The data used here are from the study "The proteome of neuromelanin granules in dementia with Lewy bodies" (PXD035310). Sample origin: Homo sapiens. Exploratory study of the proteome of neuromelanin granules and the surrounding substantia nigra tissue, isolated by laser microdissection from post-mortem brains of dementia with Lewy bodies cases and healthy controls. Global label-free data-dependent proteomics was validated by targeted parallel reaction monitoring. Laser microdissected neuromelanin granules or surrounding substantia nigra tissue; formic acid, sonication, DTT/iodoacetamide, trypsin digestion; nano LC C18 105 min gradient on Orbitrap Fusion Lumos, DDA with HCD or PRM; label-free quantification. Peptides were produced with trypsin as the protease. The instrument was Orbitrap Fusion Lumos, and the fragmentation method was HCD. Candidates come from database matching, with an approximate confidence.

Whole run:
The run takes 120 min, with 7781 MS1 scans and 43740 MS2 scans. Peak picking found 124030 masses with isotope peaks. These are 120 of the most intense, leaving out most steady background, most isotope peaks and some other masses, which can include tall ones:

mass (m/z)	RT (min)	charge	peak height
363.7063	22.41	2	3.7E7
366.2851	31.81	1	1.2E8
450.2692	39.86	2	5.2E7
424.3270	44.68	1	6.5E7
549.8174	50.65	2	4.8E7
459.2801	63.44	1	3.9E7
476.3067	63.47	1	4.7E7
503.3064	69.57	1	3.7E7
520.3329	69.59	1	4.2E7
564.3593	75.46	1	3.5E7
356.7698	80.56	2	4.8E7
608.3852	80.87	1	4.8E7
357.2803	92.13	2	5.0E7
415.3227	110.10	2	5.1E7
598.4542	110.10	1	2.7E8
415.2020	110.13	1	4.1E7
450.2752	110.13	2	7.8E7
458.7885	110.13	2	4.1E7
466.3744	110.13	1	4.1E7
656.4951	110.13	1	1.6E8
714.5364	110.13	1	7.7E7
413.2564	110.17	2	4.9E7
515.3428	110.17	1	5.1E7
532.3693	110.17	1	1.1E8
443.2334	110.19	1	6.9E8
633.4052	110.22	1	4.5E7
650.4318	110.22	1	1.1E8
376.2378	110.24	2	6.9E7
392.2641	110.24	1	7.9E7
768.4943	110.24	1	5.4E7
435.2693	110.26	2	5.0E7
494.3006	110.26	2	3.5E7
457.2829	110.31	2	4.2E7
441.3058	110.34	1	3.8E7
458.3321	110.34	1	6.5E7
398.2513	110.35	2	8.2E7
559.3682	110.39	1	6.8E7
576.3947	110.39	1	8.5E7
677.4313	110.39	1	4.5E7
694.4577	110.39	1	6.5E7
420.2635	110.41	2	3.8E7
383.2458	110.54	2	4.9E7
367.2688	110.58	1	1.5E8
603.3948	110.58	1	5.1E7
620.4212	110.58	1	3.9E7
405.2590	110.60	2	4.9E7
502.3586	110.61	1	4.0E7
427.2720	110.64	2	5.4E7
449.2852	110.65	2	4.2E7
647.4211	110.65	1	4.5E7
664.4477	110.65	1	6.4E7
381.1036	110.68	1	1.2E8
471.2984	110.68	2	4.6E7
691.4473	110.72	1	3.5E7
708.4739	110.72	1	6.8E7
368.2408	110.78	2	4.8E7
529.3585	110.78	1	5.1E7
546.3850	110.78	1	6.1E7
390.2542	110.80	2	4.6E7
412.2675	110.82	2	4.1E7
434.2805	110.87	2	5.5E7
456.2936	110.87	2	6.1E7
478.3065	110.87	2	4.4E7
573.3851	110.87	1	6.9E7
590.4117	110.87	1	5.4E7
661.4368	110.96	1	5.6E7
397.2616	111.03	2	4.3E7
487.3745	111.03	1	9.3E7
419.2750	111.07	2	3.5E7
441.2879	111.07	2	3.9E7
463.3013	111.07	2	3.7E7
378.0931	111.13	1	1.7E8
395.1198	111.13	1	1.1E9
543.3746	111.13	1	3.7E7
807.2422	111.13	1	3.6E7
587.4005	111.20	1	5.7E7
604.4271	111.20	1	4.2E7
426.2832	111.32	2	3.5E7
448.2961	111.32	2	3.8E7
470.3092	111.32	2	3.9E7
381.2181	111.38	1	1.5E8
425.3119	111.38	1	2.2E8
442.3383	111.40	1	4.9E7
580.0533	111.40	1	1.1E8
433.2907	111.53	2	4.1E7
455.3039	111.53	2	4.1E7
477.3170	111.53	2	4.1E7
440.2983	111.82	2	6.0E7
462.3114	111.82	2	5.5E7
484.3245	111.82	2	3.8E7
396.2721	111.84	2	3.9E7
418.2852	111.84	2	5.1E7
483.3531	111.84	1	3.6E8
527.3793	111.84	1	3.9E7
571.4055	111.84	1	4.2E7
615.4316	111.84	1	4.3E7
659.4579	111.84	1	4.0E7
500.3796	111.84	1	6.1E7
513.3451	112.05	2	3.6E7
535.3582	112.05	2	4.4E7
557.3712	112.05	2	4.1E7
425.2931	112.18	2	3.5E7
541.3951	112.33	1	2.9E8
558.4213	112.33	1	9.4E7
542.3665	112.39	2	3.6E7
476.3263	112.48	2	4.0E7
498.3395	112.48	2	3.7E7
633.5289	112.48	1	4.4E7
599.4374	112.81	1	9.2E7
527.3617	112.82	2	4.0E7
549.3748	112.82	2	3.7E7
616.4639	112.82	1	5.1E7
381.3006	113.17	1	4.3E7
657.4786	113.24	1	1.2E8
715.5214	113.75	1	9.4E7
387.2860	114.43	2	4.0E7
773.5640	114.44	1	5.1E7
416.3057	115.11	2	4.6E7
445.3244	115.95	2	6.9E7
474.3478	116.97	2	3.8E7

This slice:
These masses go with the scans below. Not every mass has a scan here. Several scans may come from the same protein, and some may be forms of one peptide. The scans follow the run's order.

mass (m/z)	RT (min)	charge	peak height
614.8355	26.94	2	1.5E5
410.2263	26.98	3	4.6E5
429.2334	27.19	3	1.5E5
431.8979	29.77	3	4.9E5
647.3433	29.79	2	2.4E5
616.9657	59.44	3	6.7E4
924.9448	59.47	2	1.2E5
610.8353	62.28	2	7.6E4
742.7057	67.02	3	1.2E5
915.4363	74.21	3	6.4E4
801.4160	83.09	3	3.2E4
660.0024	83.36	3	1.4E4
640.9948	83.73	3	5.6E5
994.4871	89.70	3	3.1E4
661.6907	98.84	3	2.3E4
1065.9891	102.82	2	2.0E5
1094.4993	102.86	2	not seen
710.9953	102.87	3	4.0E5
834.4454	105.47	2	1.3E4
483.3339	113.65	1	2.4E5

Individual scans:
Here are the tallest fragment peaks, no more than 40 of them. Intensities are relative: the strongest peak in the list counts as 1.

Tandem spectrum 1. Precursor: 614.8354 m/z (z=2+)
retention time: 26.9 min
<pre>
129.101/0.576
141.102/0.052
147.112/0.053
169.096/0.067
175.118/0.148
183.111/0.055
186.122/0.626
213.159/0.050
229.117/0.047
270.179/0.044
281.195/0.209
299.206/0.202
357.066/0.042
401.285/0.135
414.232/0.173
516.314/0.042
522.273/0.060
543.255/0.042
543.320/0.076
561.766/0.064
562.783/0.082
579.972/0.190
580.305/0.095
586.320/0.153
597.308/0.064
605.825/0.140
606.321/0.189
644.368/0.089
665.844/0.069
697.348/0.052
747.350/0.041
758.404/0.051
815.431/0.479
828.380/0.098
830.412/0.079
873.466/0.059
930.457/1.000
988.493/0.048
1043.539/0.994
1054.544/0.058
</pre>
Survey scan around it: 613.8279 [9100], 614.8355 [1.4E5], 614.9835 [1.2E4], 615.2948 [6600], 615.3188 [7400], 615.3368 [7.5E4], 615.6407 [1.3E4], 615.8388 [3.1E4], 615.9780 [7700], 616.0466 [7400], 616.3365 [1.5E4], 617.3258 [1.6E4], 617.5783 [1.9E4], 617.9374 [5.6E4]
Plausible peptides:
1. GKLDGNQDLIR | very high
Protein: Isocitrate dehydrogenase [NADP], mitochondrial (IDH2, P48735)
Fragment ions: [(169.096, "b2-17"), (175.118, "y1"), (186.122, "b2"), (229.117, "int LD"), (281.195, "b3-18"), (299.206, "b3"), (401.285, "y3"), (414.232, "b4"), (516.314, "y4"), (522.273, "y9^2"), (586.320, "y10^2"), (605.825, "p-18^2"), (606.321, "p-17^2"), (644.368, "y5"), (758.404, "y6"), (815.431, "y7"), (828.380, "b8"), (930.457, "y8"), (1043.539, "y9"), (1054.544, "b10")]

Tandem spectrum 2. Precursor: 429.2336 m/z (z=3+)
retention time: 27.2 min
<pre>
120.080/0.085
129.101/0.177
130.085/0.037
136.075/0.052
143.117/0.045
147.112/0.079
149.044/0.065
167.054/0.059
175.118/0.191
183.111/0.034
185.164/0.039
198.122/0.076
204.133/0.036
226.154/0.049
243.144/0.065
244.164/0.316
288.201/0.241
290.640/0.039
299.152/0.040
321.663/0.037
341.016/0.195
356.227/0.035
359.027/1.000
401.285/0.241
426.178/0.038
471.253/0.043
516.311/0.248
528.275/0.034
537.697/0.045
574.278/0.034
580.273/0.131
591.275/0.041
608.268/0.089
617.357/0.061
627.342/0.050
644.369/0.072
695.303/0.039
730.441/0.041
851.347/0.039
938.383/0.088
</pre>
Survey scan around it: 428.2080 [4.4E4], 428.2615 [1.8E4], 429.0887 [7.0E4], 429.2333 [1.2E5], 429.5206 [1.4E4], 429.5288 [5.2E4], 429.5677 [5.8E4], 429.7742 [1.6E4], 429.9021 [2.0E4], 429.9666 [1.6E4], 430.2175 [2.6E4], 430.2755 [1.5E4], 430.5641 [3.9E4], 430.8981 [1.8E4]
Against scan 1, the neutral mass is about 57.02 Da heavier. Recurring here: that scan's y1, y3, y4 and y5. Shifted by that mass: that scan's b2 to 243.144, b3 to 356.227, b4 to 471.253.
Plausible peptides:
1. [+57.0215]-GKLDGNQDLIR | moderate
2. GK[+57.0215]LDGNQDLIR | very low
Protein: Isocitrate dehydrogenase [NADP], mitochondrial (IDH2, P48735), if the peptide is right
Fragment ions, taking the likeliest candidate: [(175.118, "y1"), (243.144, "b2"), (288.201, "y2"), (321.663, "b6^2"), (356.227, "b3"), (401.285, "y3"), (471.253, "b4"), (516.311, "y4"), (528.275, "b5"), (627.342, "y5-17"), (644.369, "y5")]

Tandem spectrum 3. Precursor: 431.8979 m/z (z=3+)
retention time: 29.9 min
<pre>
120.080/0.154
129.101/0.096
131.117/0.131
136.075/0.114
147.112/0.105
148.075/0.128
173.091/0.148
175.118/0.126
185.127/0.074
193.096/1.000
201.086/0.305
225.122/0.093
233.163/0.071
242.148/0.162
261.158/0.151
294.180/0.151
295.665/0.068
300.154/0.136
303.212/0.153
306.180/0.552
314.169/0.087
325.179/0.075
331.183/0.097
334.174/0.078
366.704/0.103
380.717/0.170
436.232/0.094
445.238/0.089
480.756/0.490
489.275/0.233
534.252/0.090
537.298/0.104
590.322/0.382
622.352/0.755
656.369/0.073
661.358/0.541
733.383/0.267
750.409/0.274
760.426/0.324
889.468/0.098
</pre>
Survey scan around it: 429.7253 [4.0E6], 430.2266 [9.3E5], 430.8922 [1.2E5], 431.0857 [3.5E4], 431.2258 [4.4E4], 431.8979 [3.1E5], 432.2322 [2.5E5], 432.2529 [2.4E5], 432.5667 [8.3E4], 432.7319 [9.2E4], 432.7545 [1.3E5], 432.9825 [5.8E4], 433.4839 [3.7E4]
Plausible peptides:
1. [+57.0215]-YLAEVATGEKR | high
Protein: 14-3-3 protein gamma (YWHAG, P61981)
Fragment ions: [(136.075, "Imm-Y"), (173.091, "int AT"), (175.118, "y1"), (185.127, "int LA"), (193.096, "a1"), (201.086, "int AE"), (295.665, "y5^2"), (300.154, "int AEV"), (303.212, "y2"), (306.180, "a2"), (314.169, "int LAE"), (331.183, "y6^2"), (334.174, "b2"), (380.717, "y7^2"), (436.232, "y8-18^2"), (445.238, "y8^2"), (480.756, "y9^2"), (489.275, "y4"), (534.252, "b4"), (537.298, "y10^2"), (590.322, "y5"), (661.358, "y6"), (760.426, "y7"), (889.468, "y8")]

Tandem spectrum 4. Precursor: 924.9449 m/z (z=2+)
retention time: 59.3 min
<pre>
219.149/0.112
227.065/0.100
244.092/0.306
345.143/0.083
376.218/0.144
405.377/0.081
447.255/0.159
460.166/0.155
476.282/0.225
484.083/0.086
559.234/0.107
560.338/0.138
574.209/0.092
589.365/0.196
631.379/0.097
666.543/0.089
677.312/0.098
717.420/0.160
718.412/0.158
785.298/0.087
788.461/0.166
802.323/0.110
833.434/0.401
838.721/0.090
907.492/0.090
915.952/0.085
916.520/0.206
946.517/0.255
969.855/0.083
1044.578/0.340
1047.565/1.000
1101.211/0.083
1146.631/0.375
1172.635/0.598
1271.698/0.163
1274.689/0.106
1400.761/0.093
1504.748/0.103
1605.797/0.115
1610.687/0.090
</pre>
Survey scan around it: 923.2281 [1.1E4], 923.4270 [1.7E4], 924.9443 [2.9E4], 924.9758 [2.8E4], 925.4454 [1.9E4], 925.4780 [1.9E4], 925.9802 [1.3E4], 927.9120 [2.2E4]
Plausible peptides:
1. DQTDDQVTIDSALATQK | very high
Protein: Isocitrate dehydrogenase [NADP], mitochondrial (IDH2, P48735)
Fragment ions: [(227.065, "b2-17"), (244.092, "b2"), (345.143, "b3"), (376.218, "y3"), (447.255, "y4"), (460.166, "b4"), (560.338, "y5"), (631.379, "y6"), (718.412, "y7"), (785.298, "b7-17"), (802.323, "b7"), (833.434, "y8"), (946.517, "y9"), (1047.565, "y10"), (1146.631, "y11"), (1274.689, "y12"), (1504.748, "y14"), (1605.797, "y15")]
Another precursor seems to contribute: VFSDEVQQQAQLSTIR (2+), giving y4 476.282, y5 589.365, b6 677.312, y6 717.420, y7 788.461, y8 916.520, y9 1044.578, y10 1172.635, y11 1271.698

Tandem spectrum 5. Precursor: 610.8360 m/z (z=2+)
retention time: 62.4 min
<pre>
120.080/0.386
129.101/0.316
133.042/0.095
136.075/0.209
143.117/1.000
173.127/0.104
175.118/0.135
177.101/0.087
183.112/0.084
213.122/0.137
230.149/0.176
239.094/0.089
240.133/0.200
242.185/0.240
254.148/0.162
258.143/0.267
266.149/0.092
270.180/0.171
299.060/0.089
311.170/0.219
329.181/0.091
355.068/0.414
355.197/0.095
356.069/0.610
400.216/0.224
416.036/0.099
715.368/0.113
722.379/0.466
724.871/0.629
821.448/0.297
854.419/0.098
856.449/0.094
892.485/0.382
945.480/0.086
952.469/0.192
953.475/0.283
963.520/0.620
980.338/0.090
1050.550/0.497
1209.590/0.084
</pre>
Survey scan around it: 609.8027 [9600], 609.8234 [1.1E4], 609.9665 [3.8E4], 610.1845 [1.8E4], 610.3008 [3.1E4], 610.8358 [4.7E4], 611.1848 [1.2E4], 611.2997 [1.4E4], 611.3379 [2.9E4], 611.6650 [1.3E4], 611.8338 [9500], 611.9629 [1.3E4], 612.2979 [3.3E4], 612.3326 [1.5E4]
Plausible peptides:
1. [+57.0215]-LSAAVTEAFVR | moderate
Protein: Valine--tRNA ligase (VARS1, P26640), if the peptide is right
Fragment ions: [(120.080, "Imm-F"), (143.117, "a1"), (175.118, "y1"), (230.149, "a2"), (240.133, "b2-18"), (258.143, "b2"), (311.170, "y5^2"), (329.181, "b3"), (400.216, "b4"), (722.379, "y6"), (821.448, "y7"), (892.485, "y8"), (963.520, "y9"), (1050.550, "y10")]

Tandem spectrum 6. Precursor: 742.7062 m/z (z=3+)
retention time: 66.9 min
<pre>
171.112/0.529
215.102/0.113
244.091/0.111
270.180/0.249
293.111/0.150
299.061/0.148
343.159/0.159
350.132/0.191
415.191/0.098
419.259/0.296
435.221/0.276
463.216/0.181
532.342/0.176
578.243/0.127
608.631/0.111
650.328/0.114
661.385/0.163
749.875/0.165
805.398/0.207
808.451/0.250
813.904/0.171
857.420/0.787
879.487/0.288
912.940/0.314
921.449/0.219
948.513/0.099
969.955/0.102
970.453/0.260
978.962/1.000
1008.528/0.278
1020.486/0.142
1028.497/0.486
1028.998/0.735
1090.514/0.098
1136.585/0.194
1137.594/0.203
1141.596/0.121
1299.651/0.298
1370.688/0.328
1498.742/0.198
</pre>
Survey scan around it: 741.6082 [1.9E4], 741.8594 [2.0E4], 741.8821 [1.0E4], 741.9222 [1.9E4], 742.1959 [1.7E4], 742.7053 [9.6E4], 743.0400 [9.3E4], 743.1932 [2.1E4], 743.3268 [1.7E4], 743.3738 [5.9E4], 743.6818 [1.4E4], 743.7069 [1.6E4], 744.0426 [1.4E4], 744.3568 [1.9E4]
Plausible peptides:
1. GIVDQSQQAYQEAFEISK[+57.0215]K | moderate
2. GIVDQSQQAYQEAFEISKK[+57.0215] | very low
Protein: 14-3-3 protein zeta/delta (YWHAZ, P63104), if the peptide is right
Fragment ions, taking the likeliest candidate: [(171.112, "b2"), (215.102, "int VD"), (244.091, "int DQ"), (270.180, "b3"), (343.159, "int VDQ"), (415.191, "int SQQA"), (419.259, "y3"), (532.342, "y4"), (650.328, "y10^2"), (661.385, "y5"), (749.875, "y12^2"), (805.398, "y13-17^2"), (808.451, "y6"), (813.904, "y13^2"), (857.420, "y14^2"), (879.487, "y7"), (912.940, "y15-17^2"), (921.449, "y15^2"), (969.955, "y16-18^2"), (970.453, "y16-17^2"), (978.962, "y16^2"), (1008.528, "y8"), (1028.497, "y17^2"), (1028.998, "y17^2 13C"), (1090.514, "b10"), (1136.585, "y9"), (1137.594, "y9 13C"), (1299.651, "y10"), (1370.688, "y11"), (1498.742, "y12")]

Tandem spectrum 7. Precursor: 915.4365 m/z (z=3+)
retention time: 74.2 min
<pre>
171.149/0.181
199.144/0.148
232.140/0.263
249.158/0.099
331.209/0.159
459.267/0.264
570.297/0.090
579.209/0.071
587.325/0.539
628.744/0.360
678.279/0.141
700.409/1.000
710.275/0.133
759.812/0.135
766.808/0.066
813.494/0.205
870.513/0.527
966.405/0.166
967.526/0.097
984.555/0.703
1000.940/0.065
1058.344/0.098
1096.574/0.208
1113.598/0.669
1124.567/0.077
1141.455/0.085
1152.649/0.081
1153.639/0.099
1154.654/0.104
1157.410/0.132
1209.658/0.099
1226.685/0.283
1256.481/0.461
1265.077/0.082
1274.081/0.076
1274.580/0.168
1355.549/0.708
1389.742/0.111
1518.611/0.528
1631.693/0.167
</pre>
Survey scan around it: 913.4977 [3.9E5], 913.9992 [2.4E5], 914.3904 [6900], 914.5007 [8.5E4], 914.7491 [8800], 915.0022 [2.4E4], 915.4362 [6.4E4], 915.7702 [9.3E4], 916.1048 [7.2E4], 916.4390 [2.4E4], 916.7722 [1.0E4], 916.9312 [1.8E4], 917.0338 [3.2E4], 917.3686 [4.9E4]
Plausible peptides:
1. VVNDDC[+57.0215]THEADVYIENGIIQQVGR | very high
Protein: Dihydropyrimidinase-related protein 5 (DPYSL5, Q9BPU6)
Fragment ions: [(171.149, "a2"), (199.144, "b2"), (232.140, "y2"), (331.209, "y3"), (459.267, "y4"), (570.297, "y5-17"), (587.325, "y5"), (628.744, "b11^2"), (678.279, "b12^2"), (700.409, "y6"), (759.812, "b13^2"), (813.494, "y7"), (870.513, "y8"), (966.405, "b17^2"), (967.526, "y9-17"), (984.555, "y9"), (1096.574, "y10-17"), (1113.598, "y10"), (1141.455, "b10"), (1209.658, "y11-17"), (1226.685, "y11"), (1256.481, "b11"), (1265.077, "y22-17^2"), (1355.549, "b12"), (1389.742, "y12"), (1518.611, "b13"), (1631.693, "b14")]

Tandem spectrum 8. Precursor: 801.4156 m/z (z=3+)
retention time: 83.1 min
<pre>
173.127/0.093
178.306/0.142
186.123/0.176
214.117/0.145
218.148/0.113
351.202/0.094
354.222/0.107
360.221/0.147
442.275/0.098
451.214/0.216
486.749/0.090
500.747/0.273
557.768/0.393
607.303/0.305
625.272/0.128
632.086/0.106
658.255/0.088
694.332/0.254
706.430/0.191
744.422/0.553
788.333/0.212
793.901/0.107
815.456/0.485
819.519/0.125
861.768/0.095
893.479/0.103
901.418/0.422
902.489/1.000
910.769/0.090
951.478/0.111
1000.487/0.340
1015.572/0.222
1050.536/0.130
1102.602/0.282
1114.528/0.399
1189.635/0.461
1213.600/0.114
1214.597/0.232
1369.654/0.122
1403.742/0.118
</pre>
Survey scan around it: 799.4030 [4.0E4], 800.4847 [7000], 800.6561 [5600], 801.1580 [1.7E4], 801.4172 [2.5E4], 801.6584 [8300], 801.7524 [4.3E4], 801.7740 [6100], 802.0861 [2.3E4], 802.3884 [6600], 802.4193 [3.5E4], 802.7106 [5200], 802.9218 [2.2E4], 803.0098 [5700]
Plausible peptides:
1. THC[+57.0215]P[+15.9949]IYLVNVSSISAGDVIAAAK | low
2. TH[+15.9949]C[+57.0215]PIYLVNVSSISAGDVIAAAK | very low
Protein: Dihydropyrimidinase-related protein 5 (DPYSL5, Q9BPU6), if the peptide is right
Fragment ions, taking the likeliest candidate: [(186.123, "int VN-28"), (214.117, "int VN"), (218.148, "y2"), (360.221, "y4"), (451.214, "b7^2"), (500.747, "b8^2"), (557.768, "b9^2"), (607.303, "b10^2"), (625.272, "b5"), (694.332, "b12^2"), (744.422, "y8"), (788.333, "b6"), (815.456, "y9"), (901.418, "b7"), (902.489, "y10"), (1000.487, "b8"), (1015.572, "y11"), (1102.602, "y12"), (1114.528, "b9"), (1189.635, "y13"), (1213.600, "b10"), (1369.654, "b12-18")]

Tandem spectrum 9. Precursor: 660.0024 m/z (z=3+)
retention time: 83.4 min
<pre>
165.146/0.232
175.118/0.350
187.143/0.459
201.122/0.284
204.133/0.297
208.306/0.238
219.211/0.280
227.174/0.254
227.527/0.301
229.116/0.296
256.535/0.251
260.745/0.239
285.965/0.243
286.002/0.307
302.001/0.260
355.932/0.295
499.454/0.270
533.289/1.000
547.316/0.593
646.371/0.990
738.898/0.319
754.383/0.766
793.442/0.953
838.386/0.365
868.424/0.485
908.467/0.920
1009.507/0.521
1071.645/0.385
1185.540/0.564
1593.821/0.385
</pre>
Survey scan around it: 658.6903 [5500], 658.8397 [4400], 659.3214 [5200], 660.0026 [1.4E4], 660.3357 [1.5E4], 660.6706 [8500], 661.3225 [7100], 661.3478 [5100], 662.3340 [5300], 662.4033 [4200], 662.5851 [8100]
Plausible peptides:
1. LNEHFLNTTDFLDTIK[+57.0215] | very low
2. LNEHFLNTTDFLD[+57.0215]TIK | very low
Protein: Isocitrate dehydrogenase [NADP], mitochondrial (IDH2, P48735), if the peptide is right
Fragment ions, taking the likeliest candidate: [(201.122, "y3-17^2"), (204.133, "y1"), (229.116, "int LD"), (533.289, "y4"), (646.371, "y5"), (754.383, "b6"), (793.442, "y6"), (868.424, "b7"), (908.467, "y7"), (1009.507, "y8"), (1185.540, "b10")]

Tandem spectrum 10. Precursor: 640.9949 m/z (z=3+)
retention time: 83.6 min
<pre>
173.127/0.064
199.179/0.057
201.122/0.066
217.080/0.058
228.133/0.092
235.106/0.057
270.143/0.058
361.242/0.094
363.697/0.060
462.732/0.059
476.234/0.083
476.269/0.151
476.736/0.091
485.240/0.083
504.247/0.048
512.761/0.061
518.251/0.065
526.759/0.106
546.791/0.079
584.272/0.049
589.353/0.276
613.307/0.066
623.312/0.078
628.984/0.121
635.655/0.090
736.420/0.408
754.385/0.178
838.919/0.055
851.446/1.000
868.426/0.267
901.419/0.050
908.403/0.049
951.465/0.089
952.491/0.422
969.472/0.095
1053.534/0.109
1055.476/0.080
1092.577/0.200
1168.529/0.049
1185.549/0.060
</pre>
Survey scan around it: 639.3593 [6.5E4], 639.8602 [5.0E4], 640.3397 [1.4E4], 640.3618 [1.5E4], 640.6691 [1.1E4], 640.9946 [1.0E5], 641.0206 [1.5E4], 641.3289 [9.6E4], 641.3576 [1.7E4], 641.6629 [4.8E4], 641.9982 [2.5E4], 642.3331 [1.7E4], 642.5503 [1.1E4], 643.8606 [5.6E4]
Plausible peptides:
1. LNEHFLNTTDFLDTIK | very high
Protein: Isocitrate dehydrogenase [NADP], mitochondrial (IDH2, P48735)
Fragment ions: [(217.080, "int TD"), (228.133, "b2"), (361.242, "y3"), (476.234, "b8-18^2"), (476.269, "y4"), (476.736, "b8-18^2 13C"), (485.240, "b8^2"), (526.759, "b9-18^2"), (584.272, "b10-18^2"), (589.353, "y5"), (736.420, "y6"), (754.385, "b6"), (851.446, "y7"), (868.426, "b7"), (951.465, "b8-18"), (952.491, "y8"), (969.472, "b8"), (1053.534, "y9"), (1168.529, "b10-17"), (1185.549, "b10")]

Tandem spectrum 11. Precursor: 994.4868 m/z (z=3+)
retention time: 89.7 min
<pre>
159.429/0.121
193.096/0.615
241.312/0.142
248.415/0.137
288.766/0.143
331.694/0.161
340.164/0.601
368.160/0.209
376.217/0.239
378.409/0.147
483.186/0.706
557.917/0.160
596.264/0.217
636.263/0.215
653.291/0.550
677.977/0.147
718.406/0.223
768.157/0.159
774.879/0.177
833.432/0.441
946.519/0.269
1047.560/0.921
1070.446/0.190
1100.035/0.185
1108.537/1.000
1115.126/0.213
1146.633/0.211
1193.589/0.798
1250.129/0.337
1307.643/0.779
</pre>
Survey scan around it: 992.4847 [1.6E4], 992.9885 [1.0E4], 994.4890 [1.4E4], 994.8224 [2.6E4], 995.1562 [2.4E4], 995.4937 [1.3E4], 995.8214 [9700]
Plausible peptides:
1. [+57.0215]-YFDLGLPNRDQTDDQVTIDSALATQK | very low
Protein: Isocitrate dehydrogenase [NADP], mitochondrial (IDH2, P48735), if the peptide is right
Fragment ions: [(193.096, "a1"), (340.164, "a2"), (368.160, "b2"), (376.217, "y3"), (483.186, "b3"), (596.264, "b4"), (653.291, "b5"), (718.406, "y7"), (833.432, "y8"), (946.519, "y9"), (1047.560, "y10"), (1100.035, "y20-17^2"), (1108.537, "y20^2"), (1146.633, "y11"), (1193.589, "y22^2"), (1250.129, "y23^2"), (1307.643, "y24^2")]

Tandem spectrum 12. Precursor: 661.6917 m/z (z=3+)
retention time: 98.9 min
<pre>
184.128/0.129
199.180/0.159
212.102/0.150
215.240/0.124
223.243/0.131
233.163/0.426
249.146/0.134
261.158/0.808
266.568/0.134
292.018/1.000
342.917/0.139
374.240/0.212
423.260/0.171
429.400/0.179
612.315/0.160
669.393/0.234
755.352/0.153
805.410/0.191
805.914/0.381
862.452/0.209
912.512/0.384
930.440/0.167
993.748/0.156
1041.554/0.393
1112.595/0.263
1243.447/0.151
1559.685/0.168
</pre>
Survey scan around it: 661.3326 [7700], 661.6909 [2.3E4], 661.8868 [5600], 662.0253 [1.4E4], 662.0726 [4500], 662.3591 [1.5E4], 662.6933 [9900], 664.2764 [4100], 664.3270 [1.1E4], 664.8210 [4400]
Plausible peptides:
1. FLIPNASQAESK[+27.9949]VFYLK | high
Protein: 14-3-3 protein zeta/delta (YWHAZ, P63104)
Fragment ions: [(212.102, "int PN"), (233.163, "a2"), (261.158, "b2"), (374.240, "b3"), (423.260, "y3"), (612.315, "y10-17^2"), (669.393, "y5"), (805.410, "y14^2"), (912.512, "y7"), (1041.554, "y8"), (1112.595, "y9")]

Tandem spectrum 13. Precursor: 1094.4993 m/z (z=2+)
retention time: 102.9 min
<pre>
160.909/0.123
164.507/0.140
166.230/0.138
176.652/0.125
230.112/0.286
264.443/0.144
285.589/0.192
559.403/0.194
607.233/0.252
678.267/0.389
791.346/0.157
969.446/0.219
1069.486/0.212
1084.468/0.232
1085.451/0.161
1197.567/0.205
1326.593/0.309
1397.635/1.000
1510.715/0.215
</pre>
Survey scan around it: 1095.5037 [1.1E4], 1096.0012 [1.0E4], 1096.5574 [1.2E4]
Plausible peptides:
1. [+57.0215]-TAFDDAIAELDTLNEDSYK | low
Protein: 14-3-3 protein gamma (YWHAG, P61981), if the peptide is right
Fragment ions: [(230.112, "b2"), (607.233, "b5"), (678.267, "b6"), (791.346, "b7"), (969.446, "y8"), (1084.468, "y9"), (1197.567, "y10"), (1326.593, "y11"), (1397.635, "y12"), (1510.715, "y13")]

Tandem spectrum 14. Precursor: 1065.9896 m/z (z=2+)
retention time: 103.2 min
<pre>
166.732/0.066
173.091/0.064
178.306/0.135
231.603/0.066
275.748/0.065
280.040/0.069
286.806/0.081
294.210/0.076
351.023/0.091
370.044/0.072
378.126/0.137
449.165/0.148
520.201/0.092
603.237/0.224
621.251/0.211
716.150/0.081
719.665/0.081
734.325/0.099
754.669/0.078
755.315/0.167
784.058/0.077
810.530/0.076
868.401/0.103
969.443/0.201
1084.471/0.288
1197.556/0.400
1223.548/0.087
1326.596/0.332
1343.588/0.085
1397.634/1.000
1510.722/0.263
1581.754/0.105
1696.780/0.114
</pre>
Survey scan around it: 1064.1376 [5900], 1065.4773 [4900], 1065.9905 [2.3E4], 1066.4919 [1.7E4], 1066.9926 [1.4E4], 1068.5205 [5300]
Plausible peptides:
1. TAFDDAIAELDTLNEDSYK | very high
Protein: 14-3-3 protein gamma (YWHAG, P61981)
Fragment ions: [(173.091, "b2"), (378.126, "int FDD"), (449.165, "int AFDD"), (603.237, "b6-18"), (621.251, "b6"), (734.325, "b7"), (755.315, "y6"), (868.401, "y7"), (969.443, "y8"), (1084.471, "y9"), (1197.556, "y10"), (1326.596, "y11"), (1397.634, "y12"), (1510.722, "y13"), (1581.754, "y14"), (1696.780, "y15")]

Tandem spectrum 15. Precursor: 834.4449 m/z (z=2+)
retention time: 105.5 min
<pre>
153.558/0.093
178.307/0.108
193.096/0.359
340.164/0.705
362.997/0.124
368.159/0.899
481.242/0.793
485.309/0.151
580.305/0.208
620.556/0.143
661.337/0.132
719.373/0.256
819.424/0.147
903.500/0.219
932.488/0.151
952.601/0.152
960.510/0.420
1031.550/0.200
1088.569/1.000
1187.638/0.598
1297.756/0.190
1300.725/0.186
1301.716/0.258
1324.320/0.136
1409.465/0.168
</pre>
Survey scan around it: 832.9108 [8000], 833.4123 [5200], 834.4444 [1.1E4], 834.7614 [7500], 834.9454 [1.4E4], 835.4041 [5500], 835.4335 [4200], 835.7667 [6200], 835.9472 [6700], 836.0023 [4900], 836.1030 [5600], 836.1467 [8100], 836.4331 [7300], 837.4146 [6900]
Plausible peptides:
1. [+57.0215]-YFLVGAGAIGC[+57.0215]ELLK | moderate
Protein: Ubiquitin-like modifier-activating enzyme 1 (UBA1, P22314), if the peptide is right
Fragment ions: [(193.096, "a1"), (340.164, "a2"), (368.159, "b2"), (481.242, "b3"), (580.305, "b4"), (719.373, "y6"), (903.500, "y8"), (960.510, "y9"), (1031.550, "y10"), (1088.569, "y11"), (1187.638, "y12"), (1300.725, "y13")]

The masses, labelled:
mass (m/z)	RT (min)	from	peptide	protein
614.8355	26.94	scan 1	GKLDGNQDLIR	IDH2
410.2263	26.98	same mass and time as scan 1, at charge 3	GKLDGNQDLIR	IDH2
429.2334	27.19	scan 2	[+57.0215]-GKLDGNQDLIR (uncertain)	IDH2, if the peptide is right
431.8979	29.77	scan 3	[+57.0215]-YLAEVATGEKR	YWHAG
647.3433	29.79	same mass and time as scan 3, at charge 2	[+57.0215]-YLAEVATGEKR	YWHAG
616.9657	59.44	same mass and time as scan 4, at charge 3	DQTDDQVTIDSALATQK	IDH2
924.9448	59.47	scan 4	DQTDDQVTIDSALATQK	IDH2
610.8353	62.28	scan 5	[+57.0215]-LSAAVTEAFVR (uncertain)	VARS1, if the peptide is right
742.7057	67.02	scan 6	GIVDQSQQAYQEAFEISK[+57.0215]K (uncertain)	YWHAZ, if the peptide is right
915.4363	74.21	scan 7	VVNDDC[+57.0215]THEADVYIENGIIQQVGR	DPYSL5
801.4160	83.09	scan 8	THC[+57.0215]P[+15.9949]IYLVNVSSISAGDVIAAAK (uncertain)	DPYSL5, if the peptide is right
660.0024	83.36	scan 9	LNEHFLNTTDFLDTIK[+57.0215] (only a guess)	IDH2, if the peptide is right
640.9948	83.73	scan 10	LNEHFLNTTDFLDTIK	IDH2
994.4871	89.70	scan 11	[+57.0215]-YFDLGLPNRDQTDDQVTIDSALATQK (only a guess)	IDH2, if the peptide is right
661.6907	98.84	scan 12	FLIPNASQAESK[+27.9949]VFYLK	YWHAZ
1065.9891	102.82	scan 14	TAFDDAIAELDTLNEDSYK	YWHAG
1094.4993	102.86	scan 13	[+57.0215]-TAFDDAIAELDTLNEDSYK (only a guess)	YWHAG, if the peptide is right
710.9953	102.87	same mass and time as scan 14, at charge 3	TAFDDAIAELDTLNEDSYK	YWHAG
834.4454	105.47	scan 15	[+57.0215]-YFLVGAGAIGC[+57.0215]ELLK (uncertain)	UBA1, if the peptide is right
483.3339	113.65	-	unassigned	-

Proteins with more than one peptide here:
- Scans 1, 4 and 10: 3 peptides of Isocitrate dehydrogenase [NADP], mitochondrial (IDH2, P48735). These scans cover residues 90-106, 383-393 and 427-442 of its 452 residues. Scans 2, 9 and 11 may belong here too.
- Scans 3 and 14: 2 peptides of 14-3-3 protein gamma (YWHAG, P61981). These scans cover residues 133-143 and 199-217 of its 247 residues. Scan 13 may belong here too.